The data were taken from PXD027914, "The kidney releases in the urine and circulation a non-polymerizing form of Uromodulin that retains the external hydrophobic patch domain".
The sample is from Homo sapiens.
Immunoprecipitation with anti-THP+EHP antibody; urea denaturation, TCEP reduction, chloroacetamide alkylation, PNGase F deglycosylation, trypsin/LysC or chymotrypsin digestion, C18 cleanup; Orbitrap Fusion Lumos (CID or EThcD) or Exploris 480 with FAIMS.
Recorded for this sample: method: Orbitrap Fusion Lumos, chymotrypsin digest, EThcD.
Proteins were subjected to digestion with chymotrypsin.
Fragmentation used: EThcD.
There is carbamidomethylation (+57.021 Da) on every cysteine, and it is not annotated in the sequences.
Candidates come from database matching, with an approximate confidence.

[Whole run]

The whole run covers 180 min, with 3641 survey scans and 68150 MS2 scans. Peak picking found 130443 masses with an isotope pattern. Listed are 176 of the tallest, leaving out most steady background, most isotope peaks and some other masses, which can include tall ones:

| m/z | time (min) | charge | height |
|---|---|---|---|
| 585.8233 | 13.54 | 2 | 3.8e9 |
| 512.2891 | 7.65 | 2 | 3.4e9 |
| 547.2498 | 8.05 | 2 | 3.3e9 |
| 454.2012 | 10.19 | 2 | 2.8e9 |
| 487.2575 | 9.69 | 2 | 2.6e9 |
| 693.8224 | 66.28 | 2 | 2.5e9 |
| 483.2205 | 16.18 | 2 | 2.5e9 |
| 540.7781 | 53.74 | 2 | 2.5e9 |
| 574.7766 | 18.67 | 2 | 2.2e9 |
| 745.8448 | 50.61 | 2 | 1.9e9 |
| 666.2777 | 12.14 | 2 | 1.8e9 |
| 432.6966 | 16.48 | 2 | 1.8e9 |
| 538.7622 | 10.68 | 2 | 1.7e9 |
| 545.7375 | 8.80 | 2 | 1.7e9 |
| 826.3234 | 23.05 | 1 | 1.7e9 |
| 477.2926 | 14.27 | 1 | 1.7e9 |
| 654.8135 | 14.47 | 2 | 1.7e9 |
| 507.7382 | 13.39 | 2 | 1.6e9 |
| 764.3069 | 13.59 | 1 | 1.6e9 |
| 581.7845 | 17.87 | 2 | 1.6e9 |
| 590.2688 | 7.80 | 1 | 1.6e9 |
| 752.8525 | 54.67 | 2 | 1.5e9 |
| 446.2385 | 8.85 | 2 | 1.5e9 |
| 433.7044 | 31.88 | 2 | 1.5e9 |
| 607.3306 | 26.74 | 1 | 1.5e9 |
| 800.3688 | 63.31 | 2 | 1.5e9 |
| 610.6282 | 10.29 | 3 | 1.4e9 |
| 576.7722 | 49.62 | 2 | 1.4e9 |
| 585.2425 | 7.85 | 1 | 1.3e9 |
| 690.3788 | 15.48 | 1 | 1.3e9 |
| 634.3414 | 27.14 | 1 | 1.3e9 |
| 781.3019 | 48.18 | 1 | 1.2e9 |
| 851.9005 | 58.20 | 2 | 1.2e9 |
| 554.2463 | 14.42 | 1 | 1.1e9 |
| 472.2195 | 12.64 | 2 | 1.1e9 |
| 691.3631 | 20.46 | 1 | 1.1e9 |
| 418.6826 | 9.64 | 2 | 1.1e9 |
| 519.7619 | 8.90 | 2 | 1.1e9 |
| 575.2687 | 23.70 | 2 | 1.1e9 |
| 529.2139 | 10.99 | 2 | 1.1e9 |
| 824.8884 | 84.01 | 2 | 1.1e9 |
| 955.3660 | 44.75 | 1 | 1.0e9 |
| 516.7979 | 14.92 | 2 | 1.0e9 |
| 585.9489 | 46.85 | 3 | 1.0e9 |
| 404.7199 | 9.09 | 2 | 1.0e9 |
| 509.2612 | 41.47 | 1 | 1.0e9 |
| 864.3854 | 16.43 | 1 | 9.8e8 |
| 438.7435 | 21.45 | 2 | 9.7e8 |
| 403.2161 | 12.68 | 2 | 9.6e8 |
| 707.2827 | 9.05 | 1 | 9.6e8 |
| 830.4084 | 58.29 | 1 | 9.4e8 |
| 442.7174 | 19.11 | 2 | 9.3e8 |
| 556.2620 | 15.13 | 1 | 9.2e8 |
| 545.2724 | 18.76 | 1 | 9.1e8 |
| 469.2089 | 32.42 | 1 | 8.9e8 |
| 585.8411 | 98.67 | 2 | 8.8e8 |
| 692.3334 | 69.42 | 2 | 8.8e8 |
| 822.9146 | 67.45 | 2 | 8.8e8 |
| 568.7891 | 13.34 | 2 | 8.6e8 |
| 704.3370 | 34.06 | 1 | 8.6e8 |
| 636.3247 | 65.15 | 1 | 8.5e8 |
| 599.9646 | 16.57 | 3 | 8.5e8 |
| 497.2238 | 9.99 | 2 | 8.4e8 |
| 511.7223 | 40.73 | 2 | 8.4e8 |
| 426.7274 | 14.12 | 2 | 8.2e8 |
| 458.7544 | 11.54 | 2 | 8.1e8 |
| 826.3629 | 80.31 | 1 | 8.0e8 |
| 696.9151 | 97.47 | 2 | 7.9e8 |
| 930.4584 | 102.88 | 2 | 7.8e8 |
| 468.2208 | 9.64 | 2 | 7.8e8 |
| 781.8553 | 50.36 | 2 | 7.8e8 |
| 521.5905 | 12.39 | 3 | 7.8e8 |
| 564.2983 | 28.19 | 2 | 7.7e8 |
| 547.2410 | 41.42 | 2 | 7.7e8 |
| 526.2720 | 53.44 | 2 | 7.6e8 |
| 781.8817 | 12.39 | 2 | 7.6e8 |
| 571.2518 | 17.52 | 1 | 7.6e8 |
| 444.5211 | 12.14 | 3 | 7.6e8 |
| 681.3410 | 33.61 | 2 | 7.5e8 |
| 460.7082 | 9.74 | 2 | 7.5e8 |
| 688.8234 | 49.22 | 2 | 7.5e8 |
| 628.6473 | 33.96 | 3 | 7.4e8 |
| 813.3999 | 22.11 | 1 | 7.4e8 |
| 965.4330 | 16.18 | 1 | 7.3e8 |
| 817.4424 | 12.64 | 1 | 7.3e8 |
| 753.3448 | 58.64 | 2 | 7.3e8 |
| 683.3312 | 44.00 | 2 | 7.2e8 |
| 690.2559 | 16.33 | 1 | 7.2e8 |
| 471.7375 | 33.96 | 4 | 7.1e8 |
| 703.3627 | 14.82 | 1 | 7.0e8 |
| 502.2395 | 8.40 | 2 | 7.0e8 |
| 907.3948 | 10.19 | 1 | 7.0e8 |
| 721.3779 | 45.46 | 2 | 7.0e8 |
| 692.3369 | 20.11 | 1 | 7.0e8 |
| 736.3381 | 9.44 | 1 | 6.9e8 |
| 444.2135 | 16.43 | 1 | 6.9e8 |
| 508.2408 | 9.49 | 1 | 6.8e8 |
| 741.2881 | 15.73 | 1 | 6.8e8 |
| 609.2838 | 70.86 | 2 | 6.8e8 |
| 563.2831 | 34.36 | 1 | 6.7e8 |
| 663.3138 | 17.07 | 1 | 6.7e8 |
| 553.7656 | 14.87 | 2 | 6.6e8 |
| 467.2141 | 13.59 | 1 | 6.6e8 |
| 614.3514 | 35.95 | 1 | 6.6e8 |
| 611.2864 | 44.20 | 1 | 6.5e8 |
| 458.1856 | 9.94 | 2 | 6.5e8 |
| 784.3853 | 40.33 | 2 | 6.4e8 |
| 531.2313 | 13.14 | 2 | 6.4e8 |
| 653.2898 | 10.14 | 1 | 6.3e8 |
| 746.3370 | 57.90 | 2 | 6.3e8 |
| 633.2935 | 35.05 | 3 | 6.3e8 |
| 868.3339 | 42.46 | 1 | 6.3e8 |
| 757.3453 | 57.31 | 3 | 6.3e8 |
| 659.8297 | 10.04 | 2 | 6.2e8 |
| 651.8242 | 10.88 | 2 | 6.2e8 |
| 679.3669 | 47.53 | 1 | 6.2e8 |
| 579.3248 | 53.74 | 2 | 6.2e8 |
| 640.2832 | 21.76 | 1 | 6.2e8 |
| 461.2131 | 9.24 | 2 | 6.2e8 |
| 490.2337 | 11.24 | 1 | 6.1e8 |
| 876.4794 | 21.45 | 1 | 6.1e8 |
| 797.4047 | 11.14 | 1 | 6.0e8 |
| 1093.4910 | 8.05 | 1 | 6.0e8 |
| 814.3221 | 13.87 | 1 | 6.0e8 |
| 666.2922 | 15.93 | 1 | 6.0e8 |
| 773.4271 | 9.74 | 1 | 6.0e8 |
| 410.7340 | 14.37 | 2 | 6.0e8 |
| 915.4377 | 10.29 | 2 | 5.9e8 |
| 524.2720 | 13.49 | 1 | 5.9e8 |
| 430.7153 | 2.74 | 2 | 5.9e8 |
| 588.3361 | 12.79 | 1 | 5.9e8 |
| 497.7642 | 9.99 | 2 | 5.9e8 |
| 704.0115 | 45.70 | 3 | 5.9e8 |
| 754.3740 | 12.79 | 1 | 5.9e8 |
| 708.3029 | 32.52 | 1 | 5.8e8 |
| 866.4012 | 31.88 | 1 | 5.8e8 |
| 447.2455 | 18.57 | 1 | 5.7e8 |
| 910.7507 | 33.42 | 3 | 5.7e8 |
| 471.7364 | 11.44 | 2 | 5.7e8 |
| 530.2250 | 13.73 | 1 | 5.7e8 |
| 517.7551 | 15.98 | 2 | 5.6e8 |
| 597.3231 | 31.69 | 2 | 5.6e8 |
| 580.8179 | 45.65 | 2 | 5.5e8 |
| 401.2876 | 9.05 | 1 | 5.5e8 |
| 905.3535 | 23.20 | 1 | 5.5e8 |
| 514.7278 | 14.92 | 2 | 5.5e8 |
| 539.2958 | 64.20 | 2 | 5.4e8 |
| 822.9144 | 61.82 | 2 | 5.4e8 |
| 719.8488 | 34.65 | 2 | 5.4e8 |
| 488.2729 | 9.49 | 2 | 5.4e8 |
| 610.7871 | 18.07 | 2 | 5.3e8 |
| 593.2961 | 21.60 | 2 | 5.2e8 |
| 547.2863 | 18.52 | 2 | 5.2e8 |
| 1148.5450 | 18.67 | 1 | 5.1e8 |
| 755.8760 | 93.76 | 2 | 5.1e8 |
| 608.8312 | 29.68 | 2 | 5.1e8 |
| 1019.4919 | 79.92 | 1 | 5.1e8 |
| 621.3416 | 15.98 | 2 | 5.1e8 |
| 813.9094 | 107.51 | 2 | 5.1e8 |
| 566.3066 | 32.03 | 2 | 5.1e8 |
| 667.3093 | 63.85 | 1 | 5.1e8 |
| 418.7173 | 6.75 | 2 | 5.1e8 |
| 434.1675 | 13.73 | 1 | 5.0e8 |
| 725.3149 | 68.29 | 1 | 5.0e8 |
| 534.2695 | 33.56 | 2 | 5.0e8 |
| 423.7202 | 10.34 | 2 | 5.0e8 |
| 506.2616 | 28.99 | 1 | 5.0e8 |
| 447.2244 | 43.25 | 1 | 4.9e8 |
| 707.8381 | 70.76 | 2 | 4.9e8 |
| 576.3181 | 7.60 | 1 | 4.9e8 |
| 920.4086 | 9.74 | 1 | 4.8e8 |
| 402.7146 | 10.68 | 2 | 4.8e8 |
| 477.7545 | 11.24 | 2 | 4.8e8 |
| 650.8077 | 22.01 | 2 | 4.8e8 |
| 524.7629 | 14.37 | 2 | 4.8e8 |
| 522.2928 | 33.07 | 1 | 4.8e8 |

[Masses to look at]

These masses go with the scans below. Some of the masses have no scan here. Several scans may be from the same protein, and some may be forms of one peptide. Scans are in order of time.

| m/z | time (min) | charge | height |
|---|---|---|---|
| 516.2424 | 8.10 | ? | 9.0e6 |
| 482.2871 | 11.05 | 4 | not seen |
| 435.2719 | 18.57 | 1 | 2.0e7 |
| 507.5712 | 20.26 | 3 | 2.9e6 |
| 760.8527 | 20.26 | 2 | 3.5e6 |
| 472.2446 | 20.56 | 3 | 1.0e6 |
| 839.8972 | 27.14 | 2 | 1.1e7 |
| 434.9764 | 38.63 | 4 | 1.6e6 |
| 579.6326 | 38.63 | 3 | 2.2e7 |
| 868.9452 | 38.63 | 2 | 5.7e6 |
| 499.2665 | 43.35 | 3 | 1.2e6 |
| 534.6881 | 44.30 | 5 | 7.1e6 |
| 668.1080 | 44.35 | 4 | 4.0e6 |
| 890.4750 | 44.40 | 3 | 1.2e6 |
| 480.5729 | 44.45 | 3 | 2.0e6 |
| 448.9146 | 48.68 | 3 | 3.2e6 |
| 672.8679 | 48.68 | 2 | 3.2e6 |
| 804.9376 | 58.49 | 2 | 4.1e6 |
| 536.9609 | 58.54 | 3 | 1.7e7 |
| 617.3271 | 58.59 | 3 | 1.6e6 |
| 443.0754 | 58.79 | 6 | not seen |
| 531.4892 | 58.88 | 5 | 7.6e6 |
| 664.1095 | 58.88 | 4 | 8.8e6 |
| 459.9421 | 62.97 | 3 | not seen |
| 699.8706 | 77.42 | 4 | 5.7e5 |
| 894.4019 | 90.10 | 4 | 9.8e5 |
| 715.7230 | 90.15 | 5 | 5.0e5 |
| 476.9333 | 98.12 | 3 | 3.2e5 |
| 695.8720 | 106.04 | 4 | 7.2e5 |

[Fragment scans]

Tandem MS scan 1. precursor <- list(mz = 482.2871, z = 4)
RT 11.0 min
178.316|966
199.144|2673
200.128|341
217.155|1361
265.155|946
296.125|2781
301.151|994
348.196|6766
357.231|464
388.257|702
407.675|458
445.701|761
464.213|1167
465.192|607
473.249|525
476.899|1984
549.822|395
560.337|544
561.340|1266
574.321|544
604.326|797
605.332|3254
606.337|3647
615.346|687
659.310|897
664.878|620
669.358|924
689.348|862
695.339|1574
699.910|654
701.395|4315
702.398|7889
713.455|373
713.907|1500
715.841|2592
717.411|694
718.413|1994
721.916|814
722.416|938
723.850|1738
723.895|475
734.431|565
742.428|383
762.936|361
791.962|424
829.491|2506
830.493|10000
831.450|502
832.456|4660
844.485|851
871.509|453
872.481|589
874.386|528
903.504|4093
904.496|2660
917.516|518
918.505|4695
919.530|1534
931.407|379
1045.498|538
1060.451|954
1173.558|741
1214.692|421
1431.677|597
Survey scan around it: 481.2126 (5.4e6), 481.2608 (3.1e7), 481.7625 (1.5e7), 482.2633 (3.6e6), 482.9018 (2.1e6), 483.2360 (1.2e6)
Fragment matches: 1214.692 -> z12, 762.936 -> z15(2+) +RPG, 713.455 -> c6, 357.231 -> c6(2+), 742.428 -> c14(2+), 791.962 -> c15(2+) +V
Hits: {"TRKRPGAEATGKVNVKTL": "60%", "other": "40%"}
Protein: Ephrin type-B receptor 4 (EPHB4, P54760), if the peptide is right

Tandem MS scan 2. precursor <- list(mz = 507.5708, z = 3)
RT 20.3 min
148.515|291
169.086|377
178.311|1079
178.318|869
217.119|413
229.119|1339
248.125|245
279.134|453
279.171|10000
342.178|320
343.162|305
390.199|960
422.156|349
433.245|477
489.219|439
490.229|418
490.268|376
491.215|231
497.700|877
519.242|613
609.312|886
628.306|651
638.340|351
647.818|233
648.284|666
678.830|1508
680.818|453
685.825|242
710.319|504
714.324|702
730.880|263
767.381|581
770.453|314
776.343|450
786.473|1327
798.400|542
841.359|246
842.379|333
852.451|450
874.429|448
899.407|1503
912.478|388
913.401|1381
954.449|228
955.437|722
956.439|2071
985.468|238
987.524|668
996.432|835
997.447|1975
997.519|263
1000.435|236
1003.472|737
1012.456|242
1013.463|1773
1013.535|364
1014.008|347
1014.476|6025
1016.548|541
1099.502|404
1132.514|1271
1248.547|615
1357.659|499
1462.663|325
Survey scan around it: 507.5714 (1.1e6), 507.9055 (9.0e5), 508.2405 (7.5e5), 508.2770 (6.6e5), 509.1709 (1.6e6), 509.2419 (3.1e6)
Fragment matches: 609.312 -> z5, 874.429 -> z7 +QH, 1003.472 -> z8 +E, 1132.514 -> z9 +E, 680.818 -> z11(2+) +LD, 390.199 -> c4, 519.242 -> c5 +E, 648.284 -> c6 +E, 776.343 -> c7 +Q, 913.401 -> c8 +H, 1000.435 -> c9 +S, 1099.502 -> c10 +V, 628.306 -> c11(2+) +R, 678.830 -> c12(2+) +T, 1248.547 -> z10+H
Hits: {"SGLDEEQHSVRTY": "99%"}
Protein: Ephrin type-B receptor 4 (EPHB4, P54760)

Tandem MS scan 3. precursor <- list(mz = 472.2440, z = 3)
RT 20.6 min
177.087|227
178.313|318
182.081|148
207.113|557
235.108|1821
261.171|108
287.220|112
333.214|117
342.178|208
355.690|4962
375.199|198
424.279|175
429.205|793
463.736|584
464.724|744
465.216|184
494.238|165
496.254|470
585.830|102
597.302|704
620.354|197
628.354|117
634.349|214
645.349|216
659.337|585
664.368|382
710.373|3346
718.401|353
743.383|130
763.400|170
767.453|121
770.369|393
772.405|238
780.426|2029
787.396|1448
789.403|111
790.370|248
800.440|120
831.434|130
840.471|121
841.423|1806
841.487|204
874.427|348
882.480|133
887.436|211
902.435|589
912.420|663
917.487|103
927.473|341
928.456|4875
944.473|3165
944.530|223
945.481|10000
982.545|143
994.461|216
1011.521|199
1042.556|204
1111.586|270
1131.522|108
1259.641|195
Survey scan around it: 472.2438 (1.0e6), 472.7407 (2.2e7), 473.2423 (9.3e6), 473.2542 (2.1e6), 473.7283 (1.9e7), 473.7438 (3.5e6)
Fragment matches: no assignments
Hits: unassigned

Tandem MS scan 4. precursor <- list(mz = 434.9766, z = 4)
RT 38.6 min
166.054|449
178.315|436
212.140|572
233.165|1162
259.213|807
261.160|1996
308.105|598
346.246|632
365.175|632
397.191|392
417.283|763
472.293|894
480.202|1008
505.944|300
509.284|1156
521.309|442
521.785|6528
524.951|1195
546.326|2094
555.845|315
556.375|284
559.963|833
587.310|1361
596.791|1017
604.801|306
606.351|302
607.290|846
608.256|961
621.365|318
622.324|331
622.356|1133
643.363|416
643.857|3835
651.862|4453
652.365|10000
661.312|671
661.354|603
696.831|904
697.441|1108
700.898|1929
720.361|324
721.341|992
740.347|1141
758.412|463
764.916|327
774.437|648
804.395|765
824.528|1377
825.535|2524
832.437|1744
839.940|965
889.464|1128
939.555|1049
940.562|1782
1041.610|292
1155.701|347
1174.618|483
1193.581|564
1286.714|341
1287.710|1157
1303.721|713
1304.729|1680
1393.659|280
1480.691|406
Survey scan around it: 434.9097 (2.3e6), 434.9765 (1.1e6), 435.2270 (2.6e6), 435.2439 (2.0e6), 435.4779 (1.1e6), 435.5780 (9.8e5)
Fragment matches: 604.801 -> y10(2+), 608.256 -> z5, 721.341 -> z6 +L, 596.791 -> z10(2+), 661.312 -> z11(2+) +E, 696.831 -> z12(2+) +A, 740.347 -> z13(2+) +S, 804.395 -> z14(2+) +K, 259.213 -> c2 +IK, 346.246 -> c3 +S, 417.283 -> c4 +A, 546.326 -> c5 +E, 661.354 -> c6 +D, 774.437 -> c7 +L, 889.464 -> c8 +D, 509.284 -> c9(2+) +K, 700.898 -> c12(2+) +LRN, 758.412 -> c13(2+) +D, 505.944 -> c13(3+), 524.951 -> c14(3+) +G, 1193.581 -> z10+H, 1393.659 -> z12+H, 1480.691 -> z13+H
Hits: {"IKSAEDLDKLRNDGY": "99%"}
Protein: Glutathione S-transferase A1 (GSTA1, P08263) (or a close relative)

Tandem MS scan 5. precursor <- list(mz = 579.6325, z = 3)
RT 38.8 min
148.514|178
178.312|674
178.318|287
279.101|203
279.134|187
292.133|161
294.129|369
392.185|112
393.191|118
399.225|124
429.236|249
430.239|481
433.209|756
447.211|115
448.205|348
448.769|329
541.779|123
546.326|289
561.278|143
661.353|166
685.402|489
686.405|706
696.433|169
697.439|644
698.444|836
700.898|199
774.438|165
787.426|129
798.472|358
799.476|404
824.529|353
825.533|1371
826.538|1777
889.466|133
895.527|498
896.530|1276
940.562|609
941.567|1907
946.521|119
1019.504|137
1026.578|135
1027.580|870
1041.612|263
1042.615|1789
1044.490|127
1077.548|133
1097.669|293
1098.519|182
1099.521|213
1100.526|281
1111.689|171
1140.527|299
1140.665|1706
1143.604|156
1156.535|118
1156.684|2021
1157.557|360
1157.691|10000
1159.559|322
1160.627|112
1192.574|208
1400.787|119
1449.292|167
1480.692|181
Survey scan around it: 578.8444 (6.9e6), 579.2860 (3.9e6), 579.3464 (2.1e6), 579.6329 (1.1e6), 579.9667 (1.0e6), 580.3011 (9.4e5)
Same neutral mass as scan 4, in a different charge state and at about the same time. Recurring here: that scan's c5, c6, c7, c8 and c12(2+).
Fragment matches: 1077.548 -> z9, 1192.574 -> z10 +D, 546.326 -> c5, 661.353 -> c6 +D, 774.438 -> c7 +L, 889.466 -> c8 +D, 1400.787 -> c12, 700.898 -> c12(2+), 1480.692 -> z13+H
Hits: {"IKSAEDLDKLRNDGY": "90%"}
Protein: Glutathione S-transferase A1 (GSTA1, P08263) (or a close relative)

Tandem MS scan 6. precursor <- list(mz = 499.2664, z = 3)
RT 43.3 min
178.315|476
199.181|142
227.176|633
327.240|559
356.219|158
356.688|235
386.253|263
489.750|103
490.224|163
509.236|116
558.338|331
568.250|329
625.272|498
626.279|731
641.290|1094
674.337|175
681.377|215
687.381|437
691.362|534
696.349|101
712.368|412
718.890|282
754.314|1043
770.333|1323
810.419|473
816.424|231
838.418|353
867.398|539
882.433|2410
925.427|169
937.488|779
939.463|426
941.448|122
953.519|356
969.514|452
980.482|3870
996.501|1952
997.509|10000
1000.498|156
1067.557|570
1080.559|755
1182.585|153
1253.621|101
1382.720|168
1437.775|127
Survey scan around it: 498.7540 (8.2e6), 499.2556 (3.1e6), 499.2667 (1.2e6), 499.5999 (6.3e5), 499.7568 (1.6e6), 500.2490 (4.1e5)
Fragment matches: 558.338 -> z5, 687.381 -> z6 +E, 816.424 -> z7 +E, 327.240 -> c3 +LPV, 681.377 -> c6 +CPP, 810.419 -> c7 +E, 939.463 -> c8 +E, 1067.557 -> c9 +K, 1182.585 -> c10 +D, 1253.621 -> c11 +A, 691.362 -> c12(2+) +K, 674.337 -> b12-NH3(2+)
Hits: {"LPVCPPEEKDAKL": "90%"}
Protein: Glutathione S-transferase A1 (GSTA1, P08263)

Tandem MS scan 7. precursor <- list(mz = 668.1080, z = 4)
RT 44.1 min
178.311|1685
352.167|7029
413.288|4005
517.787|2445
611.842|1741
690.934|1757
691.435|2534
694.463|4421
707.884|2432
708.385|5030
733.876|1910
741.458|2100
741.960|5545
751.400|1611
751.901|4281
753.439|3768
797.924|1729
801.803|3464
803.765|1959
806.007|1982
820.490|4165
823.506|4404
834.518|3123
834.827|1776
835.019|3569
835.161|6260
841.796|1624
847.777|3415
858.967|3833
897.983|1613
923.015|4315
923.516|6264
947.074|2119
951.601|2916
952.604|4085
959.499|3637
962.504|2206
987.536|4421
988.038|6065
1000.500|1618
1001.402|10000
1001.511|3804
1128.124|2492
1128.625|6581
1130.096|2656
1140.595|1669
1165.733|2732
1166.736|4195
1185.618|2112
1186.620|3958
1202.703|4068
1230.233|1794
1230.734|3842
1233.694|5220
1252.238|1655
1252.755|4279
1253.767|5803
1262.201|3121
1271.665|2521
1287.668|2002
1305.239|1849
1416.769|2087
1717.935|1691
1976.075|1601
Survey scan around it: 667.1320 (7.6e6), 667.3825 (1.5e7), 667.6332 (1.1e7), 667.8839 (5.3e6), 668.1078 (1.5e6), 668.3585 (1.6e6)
Fragment matches: 959.499 -> z16(2+), 753.439 -> c7, 611.842 -> c11(2+), 733.876 -> c13(2+) +DE, 797.924 -> c14(2+) +K, 897.983 -> c16(2+) +SL, 962.504 -> c17(2+) +E, 1140.595 -> c20(2+) +EAR, 1202.703 -> y10-H2O
Hits: {"LQPGSPRKPPM(ox)DEKSLEEARKIF": "90%"}
Protein: Glutathione S-transferase A1 (GSTA1, P08263)

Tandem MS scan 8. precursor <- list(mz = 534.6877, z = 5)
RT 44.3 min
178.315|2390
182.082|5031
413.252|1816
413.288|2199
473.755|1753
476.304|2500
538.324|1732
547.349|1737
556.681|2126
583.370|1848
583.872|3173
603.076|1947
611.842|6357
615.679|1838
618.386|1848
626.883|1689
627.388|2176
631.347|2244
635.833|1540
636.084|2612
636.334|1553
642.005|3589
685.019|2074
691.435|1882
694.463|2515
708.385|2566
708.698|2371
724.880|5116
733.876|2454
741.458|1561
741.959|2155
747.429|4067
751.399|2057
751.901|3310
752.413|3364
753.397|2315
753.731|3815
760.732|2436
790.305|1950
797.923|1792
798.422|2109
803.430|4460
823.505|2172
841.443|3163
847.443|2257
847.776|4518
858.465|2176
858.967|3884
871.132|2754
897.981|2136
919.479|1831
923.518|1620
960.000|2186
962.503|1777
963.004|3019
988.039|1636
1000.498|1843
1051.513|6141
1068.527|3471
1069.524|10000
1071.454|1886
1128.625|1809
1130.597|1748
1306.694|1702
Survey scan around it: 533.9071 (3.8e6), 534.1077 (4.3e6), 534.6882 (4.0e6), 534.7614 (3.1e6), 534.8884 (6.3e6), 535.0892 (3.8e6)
The same neutral mass as scan 7, at another charge and at about the same time. The peaks in common include scan 7's c11(2+), c13(2+), c14(2+), c16(2+) and c17(2+).
Fragment matches: 547.349 -> z4, 618.386 -> z5 +A, 747.429 -> z6 +E, 724.880 -> z12(2+), 753.397 -> z19(3+), 847.443 -> z22(3+) +QPG, 636.334 -> b17(3+), 413.252 -> c4, 538.324 -> c10(2+), 611.842 -> c11(2+) +M(ox), 733.876 -> c13(2+) +DE, 797.923 -> c14(2+) +K, 841.443 -> c15(2+) +S, 897.981 -> c16(2+) +L, 962.503 -> c17(2+) +E, 642.005 -> c17(3+), 685.019 -> c18(3+) +E, 708.698 -> c19(3+) +A, 760.732 -> c20(3+) +R, 803.430 -> c21(3+) +K, 753.731 -> z19(3+) M+1, 798.422 -> c14(2+) M+1, 847.776 -> z22(3+) M+1, 963.004 -> c17(2+) M+1
Hits: {"LQPGSPRKPPM(ox)DEKSLEEARKIF": "99%"}
Protein: Glutathione S-transferase A1 (GSTA1, P08263)

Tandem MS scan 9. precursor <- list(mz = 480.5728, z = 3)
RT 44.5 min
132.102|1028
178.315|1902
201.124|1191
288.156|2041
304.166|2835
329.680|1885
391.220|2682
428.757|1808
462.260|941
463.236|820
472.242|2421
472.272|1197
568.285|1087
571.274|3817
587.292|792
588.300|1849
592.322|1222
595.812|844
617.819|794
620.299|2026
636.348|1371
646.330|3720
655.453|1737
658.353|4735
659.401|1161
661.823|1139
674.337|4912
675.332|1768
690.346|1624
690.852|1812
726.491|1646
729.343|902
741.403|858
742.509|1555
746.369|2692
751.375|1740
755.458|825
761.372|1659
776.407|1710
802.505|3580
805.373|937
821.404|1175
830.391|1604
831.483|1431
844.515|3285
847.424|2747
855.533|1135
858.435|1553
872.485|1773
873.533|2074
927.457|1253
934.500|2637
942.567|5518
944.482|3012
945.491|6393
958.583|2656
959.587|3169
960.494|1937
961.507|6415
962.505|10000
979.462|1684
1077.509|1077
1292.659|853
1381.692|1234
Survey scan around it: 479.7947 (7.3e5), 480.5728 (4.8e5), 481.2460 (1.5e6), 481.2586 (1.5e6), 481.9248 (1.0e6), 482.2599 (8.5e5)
Fragment matches: 592.322 -> y5, 620.299 -> y10(2+), 462.260 -> z4, 690.346 -> z6 +NN, 805.373 -> z7 +D, 661.823 -> z11(2+), 201.124 -> b2 +TV, 636.348 -> c5, 751.375 -> c6 +D, 979.462 -> c8 +NN, 568.285 -> c9(2+) +R, 617.819 -> c10(2+) +V, 646.330 -> c11(2+) +G, 304.166 -> y3-H2O, 1077.509 -> z9+H
Hits: {"TVFDRDNNRVGF": "99%"}
Protein: Cathepsin D (CTSD, P07339)

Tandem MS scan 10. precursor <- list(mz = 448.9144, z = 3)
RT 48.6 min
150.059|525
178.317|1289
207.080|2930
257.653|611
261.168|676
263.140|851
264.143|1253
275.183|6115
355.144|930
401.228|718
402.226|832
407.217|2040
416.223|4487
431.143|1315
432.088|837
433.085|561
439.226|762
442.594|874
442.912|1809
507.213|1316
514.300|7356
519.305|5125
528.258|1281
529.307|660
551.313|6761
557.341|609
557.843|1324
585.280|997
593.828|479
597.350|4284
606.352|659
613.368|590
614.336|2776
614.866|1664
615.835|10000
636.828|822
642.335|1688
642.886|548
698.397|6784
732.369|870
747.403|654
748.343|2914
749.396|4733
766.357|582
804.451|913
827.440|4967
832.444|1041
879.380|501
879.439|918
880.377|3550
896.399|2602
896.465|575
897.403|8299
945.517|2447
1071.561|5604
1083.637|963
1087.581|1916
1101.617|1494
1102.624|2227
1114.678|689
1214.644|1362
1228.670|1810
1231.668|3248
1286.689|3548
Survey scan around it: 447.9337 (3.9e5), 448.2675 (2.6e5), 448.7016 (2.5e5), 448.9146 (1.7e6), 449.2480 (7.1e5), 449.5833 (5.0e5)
Fragment matches: 514.300 -> y4, 257.653 -> y4(2+), 613.368 -> y5 +V, 1087.581 -> y9, 401.228 -> z3 +REL, 597.350 -> z5 +VP, 698.397 -> z6 +T, 827.440 -> z7 +E, 1071.561 -> z9 +FP, 614.336 -> z10(2+) +R, 732.369 -> b6, 416.223 -> b7(2+) +V, 275.183 -> c2 +TR, 519.305 -> c4 +FP, 749.396 -> c6 +ET, 945.517 -> c8 +VP, 1101.617 -> c9 +R, 551.313 -> c9(2+), 615.835 -> c10(2+) +E, 1228.670 -> z10+H, 407.217 -> b7-H2O(2+), 442.912 -> p-H2O(3+)
Hits: {"TRFPETVPREL": "99%"}
Protein: Ephrin type-B receptor 4 (EPHB4, P54760)

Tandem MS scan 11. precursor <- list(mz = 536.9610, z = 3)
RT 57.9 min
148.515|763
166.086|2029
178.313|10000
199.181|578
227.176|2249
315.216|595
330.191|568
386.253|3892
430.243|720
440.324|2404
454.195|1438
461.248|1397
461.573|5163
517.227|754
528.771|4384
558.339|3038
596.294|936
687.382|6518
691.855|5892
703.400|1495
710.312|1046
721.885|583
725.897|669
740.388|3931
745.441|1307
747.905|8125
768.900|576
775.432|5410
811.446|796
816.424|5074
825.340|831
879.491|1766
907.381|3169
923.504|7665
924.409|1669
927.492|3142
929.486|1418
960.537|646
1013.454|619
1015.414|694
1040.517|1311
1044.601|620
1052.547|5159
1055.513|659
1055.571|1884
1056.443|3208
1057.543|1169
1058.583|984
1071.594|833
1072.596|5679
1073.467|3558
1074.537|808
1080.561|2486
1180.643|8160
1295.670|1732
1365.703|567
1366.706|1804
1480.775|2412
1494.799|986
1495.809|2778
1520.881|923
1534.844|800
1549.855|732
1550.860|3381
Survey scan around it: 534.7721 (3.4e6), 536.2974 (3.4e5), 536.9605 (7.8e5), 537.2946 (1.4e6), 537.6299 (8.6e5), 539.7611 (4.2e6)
Compared with scan 6, the neutral mass is about 113.08 Da heavier. Shared peaks include scan 6's z5, z6 and z7. Moved by the same mass: that scan's c3 to 440.324 (c4 here), c7 to 923.504 (c8 here), c8 to 1052.547 (c9 here), c9 to 1180.643 (c10 here), c10 to 1295.670 (c11 here).
Fragment matches: 703.400 -> y6, 691.855 -> y12(2+), 461.573 -> y12(3+), 315.216 -> z3 +AKL, 430.243 -> z4 +D, 558.339 -> z5 +K, 687.382 -> z6 +E, 816.424 -> z7 +E, 740.388 -> z13(2+), 227.176 -> b2 +LL, 440.324 -> c4, 923.504 -> c8, 1052.547 -> c9 +E, 1180.643 -> c10 +K, 1295.670 -> c11 +D, 1366.706 -> c12 +A, 1494.799 -> c13 +K, 747.905 -> c13(2+), 1480.775 -> z13+H, 1365.703 -> c12-H, 199.181 -> a2
Hits: {"LLPVCPPEEKDAKL": "99%"}
Protein: Glutathione S-transferase A1 (GSTA1, P08263)

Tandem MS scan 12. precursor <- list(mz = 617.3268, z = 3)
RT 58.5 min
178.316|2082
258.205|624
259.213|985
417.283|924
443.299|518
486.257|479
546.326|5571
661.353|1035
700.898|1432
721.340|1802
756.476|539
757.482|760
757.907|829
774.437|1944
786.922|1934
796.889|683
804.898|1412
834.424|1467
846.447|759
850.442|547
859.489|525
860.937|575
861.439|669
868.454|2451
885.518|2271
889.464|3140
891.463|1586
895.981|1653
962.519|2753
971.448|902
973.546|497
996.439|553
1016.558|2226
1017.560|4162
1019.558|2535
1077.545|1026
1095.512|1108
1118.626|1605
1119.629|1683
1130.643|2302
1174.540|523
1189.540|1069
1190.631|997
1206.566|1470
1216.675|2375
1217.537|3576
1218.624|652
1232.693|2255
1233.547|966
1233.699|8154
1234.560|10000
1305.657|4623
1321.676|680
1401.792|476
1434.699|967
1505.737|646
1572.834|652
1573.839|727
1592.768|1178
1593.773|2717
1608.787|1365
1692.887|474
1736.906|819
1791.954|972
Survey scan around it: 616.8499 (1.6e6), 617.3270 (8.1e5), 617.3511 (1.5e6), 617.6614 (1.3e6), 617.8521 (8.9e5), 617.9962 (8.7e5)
Relative to scan 4, the neutral mass is about 113.08 Da heavier. The peaks in common include scan 4's c2, c4, c5, c6, c7, c8 and c12(2+). Shifted by that mass, divided by the ion's charge: that scan's z5 to 721.340 (z6 here), z6 to 834.424 (z7 here), z13(2+) to 796.889 (z14(2+) here), z14(2+) to 860.937 (z15(2+) here).
Fragment matches: 850.442 -> y7, 1321.676 -> y11, 1608.787 -> y14 +SAE, 804.898 -> y14(2+), 721.340 -> z6, 834.424 -> z7 +L, 962.519 -> z8 +K, 1077.545 -> z9 +D, 1190.631 -> z10 +L, 1305.657 -> z11 +D, 1434.699 -> z12 +E, 1505.737 -> z13 +A, 1592.768 -> z14 +S, 796.889 -> z14(2+), 860.937 -> z15(2+) +K, 259.213 -> c2 +IK, 417.283 -> c4 +SA, 546.326 -> c5 +E, 661.353 -> c6 +D, 774.437 -> c7 +L, 889.464 -> c8 +D, 1017.560 -> c9 +K, 1130.643 -> c10 +L, 700.898 -> c12(2+) +RN, 1572.834 -> c14 +DG, 786.922 -> c14(2+), 868.454 -> c15(2+) +Y, 1593.773 -> z14+H, 258.205 -> c2-H, 861.439 -> z15(2+) M+1, 1573.839 -> c14 M+1
Hits: {"IKSAEDLDKLRNDGYL": "99%"}
Protein: Glutathione S-transferase A1 (GSTA1, P08263) (or a close relative)

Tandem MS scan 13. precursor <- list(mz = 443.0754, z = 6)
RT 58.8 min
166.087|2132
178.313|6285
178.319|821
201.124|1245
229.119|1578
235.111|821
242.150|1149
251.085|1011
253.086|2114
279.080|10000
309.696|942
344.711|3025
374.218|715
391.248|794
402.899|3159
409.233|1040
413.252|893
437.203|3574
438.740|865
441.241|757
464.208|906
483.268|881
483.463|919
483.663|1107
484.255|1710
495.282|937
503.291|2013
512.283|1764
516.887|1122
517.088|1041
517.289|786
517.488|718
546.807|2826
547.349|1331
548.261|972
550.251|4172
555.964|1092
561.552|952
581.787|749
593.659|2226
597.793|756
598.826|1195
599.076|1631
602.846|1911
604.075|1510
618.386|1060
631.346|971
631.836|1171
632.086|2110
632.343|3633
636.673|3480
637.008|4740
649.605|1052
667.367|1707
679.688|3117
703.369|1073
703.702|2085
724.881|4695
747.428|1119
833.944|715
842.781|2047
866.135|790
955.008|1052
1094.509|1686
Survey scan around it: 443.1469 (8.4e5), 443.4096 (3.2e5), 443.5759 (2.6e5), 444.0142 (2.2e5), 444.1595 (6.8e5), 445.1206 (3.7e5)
Relative to scan 8, the neutral mass is about 15.99 Da lighter. Shared peaks include that scan's c4, z4, z5, z6 and z12(2+). Moved by the same mass, divided by the ion's charge: scan 8's c17(3+) to 636.673, c18(3+) to 679.688, c19(3+) to 703.369.
Fragment matches: 166.087 -> y1 +F, 503.291 -> y8(2+), 546.807 -> y9(2+) +S, 391.248 -> z3 +KIF, 547.349 -> z4 +R, 618.386 -> z5 +A, 309.696 -> z5(2+), 747.428 -> z6 +E, 374.218 -> z6(2+), 438.740 -> z7(2+) +E, 495.282 -> z8(2+) +L, 602.846 -> z10(2+) +KS, 667.367 -> z11(2+) +E, 724.881 -> z12(2+) +D, 242.150 -> b2 +LQ, 413.252 -> c4, 402.899 -> c11(3+), 441.241 -> c12(3+) +D, 484.255 -> c13(3+) +E, 555.964 -> c15(3+) +KS, 593.659 -> c16(3+) +L, 636.673 -> c17(3+) +E, 679.688 -> c18(3+) +E, 703.369 -> c19(3+) +A, 637.008 -> c17(3+) M+1, 703.702 -> c19(3+) M+1
Hits: {"LQPGSPRKPPMDEKSLEEARKIF": "98%"}
Protein: Glutathione S-transferase A1 (GSTA1, P08263)

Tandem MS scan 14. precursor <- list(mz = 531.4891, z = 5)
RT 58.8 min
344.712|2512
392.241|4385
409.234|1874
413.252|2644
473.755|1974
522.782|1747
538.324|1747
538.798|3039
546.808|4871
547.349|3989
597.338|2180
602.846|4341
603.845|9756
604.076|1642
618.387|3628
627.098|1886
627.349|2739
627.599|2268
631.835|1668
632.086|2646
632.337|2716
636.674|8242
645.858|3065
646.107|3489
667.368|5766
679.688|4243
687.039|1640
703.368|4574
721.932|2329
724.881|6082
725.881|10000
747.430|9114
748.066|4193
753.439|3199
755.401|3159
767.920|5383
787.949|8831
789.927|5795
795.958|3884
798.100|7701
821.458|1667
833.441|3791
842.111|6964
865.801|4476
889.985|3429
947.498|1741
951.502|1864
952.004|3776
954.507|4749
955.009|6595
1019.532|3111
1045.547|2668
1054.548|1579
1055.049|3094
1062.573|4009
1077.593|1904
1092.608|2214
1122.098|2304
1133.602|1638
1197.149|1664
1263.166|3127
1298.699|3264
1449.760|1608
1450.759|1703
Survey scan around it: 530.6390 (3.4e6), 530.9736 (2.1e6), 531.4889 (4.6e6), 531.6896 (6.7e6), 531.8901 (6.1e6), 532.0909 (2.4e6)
Same neutral mass as scan 13, at another charge and at about the same time. The peaks in common include scan 13's c19(3+), y9(2+), z4, z5, z6, z10(2+), z11(2+) and z12(2+).
Fragment matches: 1092.608 -> y9, 546.808 -> y9(2+), 547.349 -> z4, 618.387 -> z5 +A, 747.430 -> z6 +E, 538.798 -> z9(2+) +SLE, 602.846 -> z10(2+) +K, 667.368 -> z11(2+) +E, 724.881 -> z12(2+) +D, 951.502 -> z16(2+), 748.066 -> z19(3+) +SPR, 842.111 -> z22(3+) +QPG, 413.252 -> c4, 597.338 -> c6 +SP, 753.439 -> c7 +R, 538.324 -> c10(2+) +KPP, 603.845 -> c11(2+) +M, 1450.759 -> c13 +DE, 725.881 -> c13(2+), 789.927 -> c14(2+) +K, 833.441 -> c15(2+) +S, 889.985 -> c16(2+) +L, 954.507 -> c17(2+) +E, 636.674 -> c17(3+), 679.688 -> c18(3+) +E, 1054.548 -> c19(2+) +A, 703.368 -> c19(3+), 755.401 -> c20(3+) +R, 798.100 -> c21(3+) +K, 1077.593 -> z9+H, 1449.760 -> z12+H, 952.004 -> z16(2+) M+1, 955.009 -> c17(2+) M+1, 1055.049 -> c19(2+) M+1
Hits: {"LQPGSPRKPPMDEKSLEEARKIF": "99%"}
Protein: Glutathione S-transferase A1 (GSTA1, P08263)

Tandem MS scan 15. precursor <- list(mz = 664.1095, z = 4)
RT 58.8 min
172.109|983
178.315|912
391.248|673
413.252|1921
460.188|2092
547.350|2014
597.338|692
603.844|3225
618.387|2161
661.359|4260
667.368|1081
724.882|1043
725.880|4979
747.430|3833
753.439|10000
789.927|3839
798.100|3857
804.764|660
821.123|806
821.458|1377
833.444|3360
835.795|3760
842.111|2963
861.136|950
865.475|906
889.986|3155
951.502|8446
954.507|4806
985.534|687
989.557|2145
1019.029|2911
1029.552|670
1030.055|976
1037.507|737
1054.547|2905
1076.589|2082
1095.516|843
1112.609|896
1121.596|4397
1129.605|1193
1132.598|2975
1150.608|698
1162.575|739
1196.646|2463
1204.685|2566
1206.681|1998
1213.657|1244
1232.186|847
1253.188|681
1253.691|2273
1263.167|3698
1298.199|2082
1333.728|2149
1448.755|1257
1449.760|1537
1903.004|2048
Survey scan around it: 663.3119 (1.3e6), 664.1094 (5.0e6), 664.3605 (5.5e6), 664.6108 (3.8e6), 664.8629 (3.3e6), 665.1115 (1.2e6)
Same neutral mass as scan 13, at another charge and at about the same time. The peaks in common include that scan's c4, z3, z4, z5, z6, z11(2+) and z12(2+).
Fragment matches: 1129.605 -> y19(2+), 804.764 -> y21(3+) +PG, 391.248 -> z3 +KIF, 547.350 -> z4 +R, 618.387 -> z5 +A, 747.430 -> z6 +E, 989.557 -> z8 +LE, 1076.589 -> z9 +S, 1204.685 -> z10 +K, 1333.728 -> z11 +E, 667.368 -> z11(2+), 1448.755 -> z12 +D, 724.882 -> z12(2+), 951.502 -> z16(2+), 1029.552 -> z17(2+) +R, 1121.596 -> z19(2+) +SP, 842.111 -> z22(3+) +QPG, 413.252 -> c4, 597.338 -> c6 +SP, 753.439 -> c7 +R, 1206.681 -> c11, 603.844 -> c11(2+), 661.359 -> c12(2+) +D, 725.880 -> c13(2+) +E, 789.927 -> c14(2+) +K, 833.444 -> c15(2+) +S, 889.986 -> c16(2+) +L, 954.507 -> c17(2+) +E, 1019.029 -> c18(2+) +E, 1054.547 -> c19(2+) +A, 1132.598 -> c20(2+) +R, 1196.646 -> c21(2+) +K, 798.100 -> c21(3+), 1253.188 -> c22(2+) +I, 835.795 -> c22(3+), 1449.760 -> z12+H, 1903.004 -> z16+H, 1030.055 -> z17(2+) M+1
Hits: {"LQPGSPRKPPMDEKSLEEARKIF": "99%"}
Protein: Glutathione S-transferase A1 (GSTA1, P08263)

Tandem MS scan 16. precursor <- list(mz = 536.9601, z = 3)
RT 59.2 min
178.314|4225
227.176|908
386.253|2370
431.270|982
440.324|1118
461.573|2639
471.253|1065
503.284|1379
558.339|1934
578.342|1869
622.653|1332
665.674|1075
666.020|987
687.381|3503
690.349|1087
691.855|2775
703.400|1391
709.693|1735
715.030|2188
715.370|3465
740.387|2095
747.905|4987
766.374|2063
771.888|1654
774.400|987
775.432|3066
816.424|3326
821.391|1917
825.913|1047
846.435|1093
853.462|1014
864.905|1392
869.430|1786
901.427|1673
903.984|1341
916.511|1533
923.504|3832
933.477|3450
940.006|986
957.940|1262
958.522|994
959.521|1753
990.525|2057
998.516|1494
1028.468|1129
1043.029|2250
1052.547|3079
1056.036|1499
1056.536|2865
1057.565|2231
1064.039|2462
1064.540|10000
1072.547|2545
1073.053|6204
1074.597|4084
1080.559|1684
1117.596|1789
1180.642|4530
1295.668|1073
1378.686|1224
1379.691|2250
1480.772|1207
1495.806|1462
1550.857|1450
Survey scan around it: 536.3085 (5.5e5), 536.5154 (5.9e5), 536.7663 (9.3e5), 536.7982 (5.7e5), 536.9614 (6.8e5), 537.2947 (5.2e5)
The same precursor as scan 11. Recurring here: that scan's c13(2+), y6, y12(2+), y12(3+), z5, z6, z7 and z13(2+).
Fragment matches: 703.400 -> y6, 691.855 -> y12(2+), 461.573 -> y12(3+), 558.339 -> z5, 687.381 -> z6 +E, 816.424 -> z7 +E, 740.387 -> z13(2+), 227.176 -> b2 +LL, 440.324 -> c4, 923.504 -> c8, 1052.547 -> c9 +E, 1180.642 -> c10 +K, 1295.668 -> c11 +D, 747.905 -> c13(2+) +AK, 1480.772 -> z13+H
Hits: {"LLPVCPPEEKDAKL": "99%"}
Protein: Glutathione S-transferase A1 (GSTA1, P08263)

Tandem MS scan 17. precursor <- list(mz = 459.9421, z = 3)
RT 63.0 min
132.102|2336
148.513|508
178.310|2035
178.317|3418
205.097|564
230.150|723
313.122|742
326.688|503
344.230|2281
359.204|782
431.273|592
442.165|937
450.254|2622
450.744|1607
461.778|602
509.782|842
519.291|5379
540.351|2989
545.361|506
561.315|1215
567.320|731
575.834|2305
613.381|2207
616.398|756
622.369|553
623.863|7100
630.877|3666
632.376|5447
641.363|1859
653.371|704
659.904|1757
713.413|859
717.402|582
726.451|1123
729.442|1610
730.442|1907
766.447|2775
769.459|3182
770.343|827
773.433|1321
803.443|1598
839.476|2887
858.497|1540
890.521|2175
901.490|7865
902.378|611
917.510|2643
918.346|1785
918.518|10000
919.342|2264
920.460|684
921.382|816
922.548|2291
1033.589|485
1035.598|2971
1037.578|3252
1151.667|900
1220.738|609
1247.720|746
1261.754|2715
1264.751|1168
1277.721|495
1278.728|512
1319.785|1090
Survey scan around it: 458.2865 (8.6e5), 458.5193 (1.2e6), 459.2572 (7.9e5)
Fragment matches: 132.102 -> y1 +L, 726.451 -> y6, 613.381 -> z5, 839.476 -> z7 +EP, 1035.598 -> z9 +VP, 630.877 -> z11(2+) +KP, 230.150 -> b2 +TK, 326.688 -> b6(2+), 567.320 -> b10(2+), 623.863 -> b11(2+) +L, 344.230 -> c3 +TKP, 540.351 -> c5 +VP, 766.447 -> c7 +EP, 922.548 -> c8 +R, 461.778 -> c8(2+), 1037.578 -> c9 +D, 519.291 -> c9(2+), 575.834 -> c10(2+) +L, 632.376 -> c11(2+) +L, 1261.754 -> z11+H
Hits: {"TKPVPEPRDLLL": "99%"}
Protein: Isoform C of Fibulin-1 (FBLN1, P23142-4)

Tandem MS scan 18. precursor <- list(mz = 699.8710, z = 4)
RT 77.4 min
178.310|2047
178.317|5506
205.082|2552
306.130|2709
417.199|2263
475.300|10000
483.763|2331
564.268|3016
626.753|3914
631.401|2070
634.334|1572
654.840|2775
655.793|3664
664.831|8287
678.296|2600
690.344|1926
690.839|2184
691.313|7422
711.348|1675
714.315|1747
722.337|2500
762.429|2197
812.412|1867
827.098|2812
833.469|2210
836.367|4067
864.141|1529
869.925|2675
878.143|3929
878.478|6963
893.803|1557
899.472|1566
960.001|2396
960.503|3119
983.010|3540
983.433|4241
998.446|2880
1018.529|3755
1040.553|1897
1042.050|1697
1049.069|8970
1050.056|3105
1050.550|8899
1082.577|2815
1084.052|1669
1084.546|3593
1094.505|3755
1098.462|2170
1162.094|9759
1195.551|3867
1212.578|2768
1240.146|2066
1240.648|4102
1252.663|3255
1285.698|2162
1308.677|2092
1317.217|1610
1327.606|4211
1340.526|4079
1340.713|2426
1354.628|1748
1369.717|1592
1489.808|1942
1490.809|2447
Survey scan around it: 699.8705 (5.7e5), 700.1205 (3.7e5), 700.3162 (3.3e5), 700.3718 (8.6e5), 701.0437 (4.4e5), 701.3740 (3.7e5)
Fragment matches: 634.334 -> z6, 762.429 -> z7 +K, 833.469 -> z8 +A, 1489.808 -> z14, 960.001 -> z19(2+), 1084.052 -> z21(2+) +TM(ox), 1162.094 -> z22(2+) +R, 1240.146 -> z23(2+) +R, 827.098 -> z23(3+), 893.803 -> z25(3+) +SI, 475.300 -> c4, 631.401 -> c5 +R, 483.763 -> c8(2+) +TM(ox)S, 1308.677 -> c12, 654.840 -> c12(2+), 812.412 -> c15(2+) +SVE, 869.925 -> c16(2+) +D, 983.010 -> c18(2+) +LI, 1018.529 -> c19(2+) +A, 1082.577 -> c20(2+) +K, 1252.663 -> c24(2+), 878.143 -> c25(3+) +K, 1490.809 -> z14+H, 878.478 -> c7-H, 960.503 -> z19(2+) M+1, 1084.546 -> z21(2+) M+1, 1240.648 -> z23(2+) M+1
Hits: {"TSIRRTM(ox)SEVGGSVEDLIAKGPVSKY": "99%"}
Protein: Cathepsin D (CTSD, P07339)

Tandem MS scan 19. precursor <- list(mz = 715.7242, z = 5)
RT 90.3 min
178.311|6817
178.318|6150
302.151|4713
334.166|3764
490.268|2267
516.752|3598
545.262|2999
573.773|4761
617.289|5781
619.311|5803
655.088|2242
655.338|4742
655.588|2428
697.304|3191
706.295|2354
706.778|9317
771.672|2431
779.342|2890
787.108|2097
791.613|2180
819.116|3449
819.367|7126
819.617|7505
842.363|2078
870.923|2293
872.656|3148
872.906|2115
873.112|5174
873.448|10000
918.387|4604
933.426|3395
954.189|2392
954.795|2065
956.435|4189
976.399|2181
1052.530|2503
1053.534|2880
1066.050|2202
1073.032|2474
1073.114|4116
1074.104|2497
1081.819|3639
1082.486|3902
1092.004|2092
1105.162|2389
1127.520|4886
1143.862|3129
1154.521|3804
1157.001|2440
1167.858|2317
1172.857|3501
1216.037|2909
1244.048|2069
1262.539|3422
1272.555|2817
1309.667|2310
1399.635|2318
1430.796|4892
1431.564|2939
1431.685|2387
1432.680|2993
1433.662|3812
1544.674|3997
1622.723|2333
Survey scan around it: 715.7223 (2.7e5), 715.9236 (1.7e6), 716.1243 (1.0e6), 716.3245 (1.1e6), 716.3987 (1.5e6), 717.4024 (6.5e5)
Fragment matches: 302.151 -> y2 +PW, 1052.530 -> z9, 870.923 -> z15(2+), 1092.004 -> z20(2+), 1244.048 -> z23(2+) +GSC, 1272.555 -> z24(2+) +G, 1544.674 -> b13, 334.166 -> c2 +RC, 490.268 -> c3 +R, 619.311 -> c4 +E, 779.342 -> c5 +C, 516.752 -> c7(2+) +RP, 545.262 -> c8(2+) +G, 573.773 -> c9(2+) +G, 617.289 -> c10(2+) +S, 697.304 -> c11(2+) +C, 918.387 -> c16(2+), 1262.539 -> c22(2+), 1053.534 -> z9+H
Hits: {"RCRECRPGGSCAPCGGDLTFDPGPRDLVEPW": "90%"}
Protein: Ephrin type-B receptor 4 (EPHB4, P54760)

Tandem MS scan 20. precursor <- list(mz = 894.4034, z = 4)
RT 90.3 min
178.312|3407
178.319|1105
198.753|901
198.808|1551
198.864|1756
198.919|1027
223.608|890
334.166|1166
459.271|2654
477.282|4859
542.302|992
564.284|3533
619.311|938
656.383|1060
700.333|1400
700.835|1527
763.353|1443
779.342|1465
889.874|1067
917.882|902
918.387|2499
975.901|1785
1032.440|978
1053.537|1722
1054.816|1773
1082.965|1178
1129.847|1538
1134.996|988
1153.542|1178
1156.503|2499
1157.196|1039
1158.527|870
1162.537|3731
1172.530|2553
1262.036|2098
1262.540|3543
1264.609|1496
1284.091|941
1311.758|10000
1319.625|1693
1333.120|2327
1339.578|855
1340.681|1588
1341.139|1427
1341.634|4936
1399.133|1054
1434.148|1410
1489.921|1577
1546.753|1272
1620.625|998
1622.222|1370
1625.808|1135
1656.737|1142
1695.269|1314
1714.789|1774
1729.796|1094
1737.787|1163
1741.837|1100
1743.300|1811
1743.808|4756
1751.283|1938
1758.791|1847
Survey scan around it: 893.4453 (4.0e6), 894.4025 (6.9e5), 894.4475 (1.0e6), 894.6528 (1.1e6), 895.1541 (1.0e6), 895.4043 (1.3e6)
The same neutral mass as scan 19, in a different charge state and at about the same time. Shared peaks include scan 19's c2, c4, c5, c16(2+) and c22(2+).
Fragment matches: 1264.609 -> z11, 1625.808 -> z14 +LTF, 1399.133 -> z26(2+), 334.166 -> c2 +RC, 619.311 -> c4 +RE, 779.342 -> c5 +C, 889.874 -> c15(2+), 918.387 -> c16(2+) +G, 975.901 -> c17(2+) +D, 1032.440 -> c18(2+) +L, 1082.965 -> c19(2+) +T, 1156.503 -> c20(2+) +F, 1262.540 -> c22(2+) +DP, 1339.578 -> c24(2+) +GP, 1129.847 -> c30(3+), 1053.537 -> z9+H, 1741.837 -> z15+H
Hits: {"RCRECRPGGSCAPCGGDLTFDPGPRDLVEPW": "90%"}
Protein: Ephrin type-B receptor 4 (EPHB4, P54760)

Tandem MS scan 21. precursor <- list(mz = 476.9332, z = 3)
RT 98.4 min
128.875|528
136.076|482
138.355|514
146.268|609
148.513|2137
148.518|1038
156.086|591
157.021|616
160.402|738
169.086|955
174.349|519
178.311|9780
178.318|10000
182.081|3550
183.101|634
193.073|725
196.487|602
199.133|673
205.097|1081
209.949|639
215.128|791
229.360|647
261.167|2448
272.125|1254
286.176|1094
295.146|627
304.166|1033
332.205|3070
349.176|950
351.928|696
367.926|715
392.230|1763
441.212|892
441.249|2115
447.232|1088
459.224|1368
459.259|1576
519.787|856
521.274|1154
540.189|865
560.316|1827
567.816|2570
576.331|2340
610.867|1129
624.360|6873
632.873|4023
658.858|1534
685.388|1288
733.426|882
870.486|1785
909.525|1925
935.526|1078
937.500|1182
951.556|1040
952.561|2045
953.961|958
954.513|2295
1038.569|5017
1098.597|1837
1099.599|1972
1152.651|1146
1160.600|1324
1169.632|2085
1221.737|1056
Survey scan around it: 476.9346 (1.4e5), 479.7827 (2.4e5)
Fragment matches: 182.081 -> y1 +Y, 392.230 -> z3 +LLY, 521.274 -> z4 +E, 733.426 -> z6 +LV, 870.486 -> z7 +H, 1098.597 -> z9 +DI, 1169.632 -> z10 +A, 567.816 -> b10(2+), 624.360 -> b11(2+) +L, 261.167 -> c2 +SR, 332.205 -> c3 +A, 447.232 -> c4 +D, 560.316 -> c5 +I, 909.525 -> c8 +HLV, 1038.569 -> c9 +E, 519.787 -> c9(2+), 576.331 -> c10(2+) +L, 632.873 -> c11(2+) +L, 1099.599 -> z9+H, 136.076 -> Imm-Y
Hits: {"SRADIHLVELLY": "99%"}
Protein: Glutathione S-transferase A1 (GSTA1, P08263) (or a close relative)

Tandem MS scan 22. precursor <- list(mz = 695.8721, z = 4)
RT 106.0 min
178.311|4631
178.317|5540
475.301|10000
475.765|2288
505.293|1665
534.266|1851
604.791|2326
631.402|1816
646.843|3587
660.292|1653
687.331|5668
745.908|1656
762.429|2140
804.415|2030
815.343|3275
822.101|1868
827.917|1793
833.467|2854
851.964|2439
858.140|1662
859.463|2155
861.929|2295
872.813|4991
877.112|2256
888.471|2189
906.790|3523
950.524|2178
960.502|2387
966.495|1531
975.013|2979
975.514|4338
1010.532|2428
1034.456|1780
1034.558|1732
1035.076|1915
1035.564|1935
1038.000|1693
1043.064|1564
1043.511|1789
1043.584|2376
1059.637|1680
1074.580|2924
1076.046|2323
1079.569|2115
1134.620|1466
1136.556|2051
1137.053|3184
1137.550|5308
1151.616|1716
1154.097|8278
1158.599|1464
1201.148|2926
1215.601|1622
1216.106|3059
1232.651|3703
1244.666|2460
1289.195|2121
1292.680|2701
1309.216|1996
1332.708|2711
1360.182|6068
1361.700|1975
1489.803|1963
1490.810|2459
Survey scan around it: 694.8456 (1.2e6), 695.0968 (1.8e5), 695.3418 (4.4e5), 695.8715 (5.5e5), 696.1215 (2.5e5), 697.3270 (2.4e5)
Compared with scan 18, the neutral mass is about 16.00 Da lighter. Recurring here: that scan's c4, c5, z7, z8 and z14. Shifted by that mass, divided by the ion's charge: scan 18's c8(2+) to 475.765, c12 to 1292.680, c12(2+) to 646.843, c15(2+) to 804.415, c16(2+) to 861.929.
Fragment matches: 762.429 -> z7, 833.467 -> z8 +A, 1059.637 -> z10 +LI, 1489.803 -> z14, 851.964 -> z17(2+) +VGG, 1076.046 -> z21(2+), 1154.097 -> z22(2+) +R, 859.463 -> z24(3+) +IR, 888.471 -> z25(3+) +S, 966.495 -> b18(2+), 475.301 -> c4, 631.402 -> c5 +R, 950.524 -> c8 +TMS, 475.765 -> c8(2+), 1079.569 -> c9 +E, 1292.680 -> c12 +VGG, 646.843 -> c12(2+), 804.415 -> c15(2+) +SVE, 861.929 -> c16(2+) +D, 975.013 -> c18(2+) +LI, 1010.532 -> c19(2+) +A, 1074.580 -> c20(2+) +K, 1151.616 -> c22(2+) +GP, 1201.148 -> c23(2+) +V, 1244.666 -> c24(2+) +S, 872.813 -> c25(3+) +K, 1490.810 -> z14+H, 975.514 -> c18(2+) M+1
Hits: {"TSIRRTMSEVGGSVEDLIAKGPVSKY": "99%"}
Protein: Cathepsin D (CTSD, P07339)

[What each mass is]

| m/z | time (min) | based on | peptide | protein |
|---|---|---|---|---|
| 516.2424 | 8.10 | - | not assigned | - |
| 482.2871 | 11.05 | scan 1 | TRKRPGAEATGKVNVKTL (uncertain) | EPHB4, if the peptide is right |
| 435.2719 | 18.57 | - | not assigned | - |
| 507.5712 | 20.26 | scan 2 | SGLDEEQHSVRTY | EPHB4 |
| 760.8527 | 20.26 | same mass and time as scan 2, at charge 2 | SGLDEEQHSVRTY | EPHB4 |
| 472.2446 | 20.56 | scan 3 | not assigned | - |
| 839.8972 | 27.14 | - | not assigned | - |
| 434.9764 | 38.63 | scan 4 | IKSAEDLDKLRNDGY | GSTA1 (or a close relative) |
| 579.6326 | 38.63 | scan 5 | IKSAEDLDKLRNDGY | GSTA1 (or a close relative) |
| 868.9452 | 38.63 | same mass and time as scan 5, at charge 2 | IKSAEDLDKLRNDGY | GSTA1 (or a close relative) |
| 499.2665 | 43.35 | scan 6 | LPVCPPEEKDAKL | GSTA1 |
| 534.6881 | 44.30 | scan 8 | LQPGSPRKPPM(ox)DEKSLEEARKIF | GSTA1 |
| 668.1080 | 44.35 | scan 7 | LQPGSPRKPPM(ox)DEKSLEEARKIF | GSTA1 |
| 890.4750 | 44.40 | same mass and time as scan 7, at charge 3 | LQPGSPRKPPM(ox)DEKSLEEARKIF | GSTA1 |
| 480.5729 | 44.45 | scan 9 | TVFDRDNNRVGF | CTSD |
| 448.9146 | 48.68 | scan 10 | TRFPETVPREL | EPHB4 |
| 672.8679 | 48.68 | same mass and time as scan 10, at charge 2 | TRFPETVPREL | EPHB4 |
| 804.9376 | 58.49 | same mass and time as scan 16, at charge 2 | LLPVCPPEEKDAKL | GSTA1 |
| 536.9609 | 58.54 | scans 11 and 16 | LLPVCPPEEKDAKL | GSTA1 |
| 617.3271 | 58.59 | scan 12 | IKSAEDLDKLRNDGYL | GSTA1 (or a close relative) |
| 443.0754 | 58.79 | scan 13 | LQPGSPRKPPMDEKSLEEARKIF | GSTA1 |
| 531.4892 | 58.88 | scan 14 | LQPGSPRKPPMDEKSLEEARKIF | GSTA1 |
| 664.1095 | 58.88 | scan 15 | LQPGSPRKPPMDEKSLEEARKIF | GSTA1 |
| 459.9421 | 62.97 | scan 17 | TKPVPEPRDLLL | FBLN1 |
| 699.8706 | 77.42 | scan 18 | TSIRRTM(ox)SEVGGSVEDLIAKGPVSKY | CTSD |
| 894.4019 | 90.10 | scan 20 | RCRECRPGGSCAPCGGDLTFDPGPRDLVEPW | EPHB4 |
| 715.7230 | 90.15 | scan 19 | RCRECRPGGSCAPCGGDLTFDPGPRDLVEPW | EPHB4 |
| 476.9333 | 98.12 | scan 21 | SRADIHLVELLY | GSTA1 (or a close relative) |
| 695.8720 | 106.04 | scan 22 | TSIRRTMSEVGGSVEDLIAKGPVSKY | CTSD |

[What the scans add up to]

- Scans 2, 10, 19 and 20: 3 peptides of Ephrin type-B receptor 4 (EPHB4, P54760). These scans cover residues 46-58, 205-215 and 360-390 of its 987 residues. Scan 1 may belong here too.
- Scans 4, 5, 6, 7, 8, 11, 12, 13, 14, 15, 16 and 21: 6 peptides of Glutathione S-transferase A1 (GSTA1, P08263). These scans cover residues 35-50, 108-121, 154-165 and 198-220 of its 222 residues. 3 of the peptides could also come from a close relative.
- Scans 9, 18 and 22: 2 peptides of Cathepsin D (CTSD, P07339). These scans cover residues 30-55 and 395-406 of its 412 residues.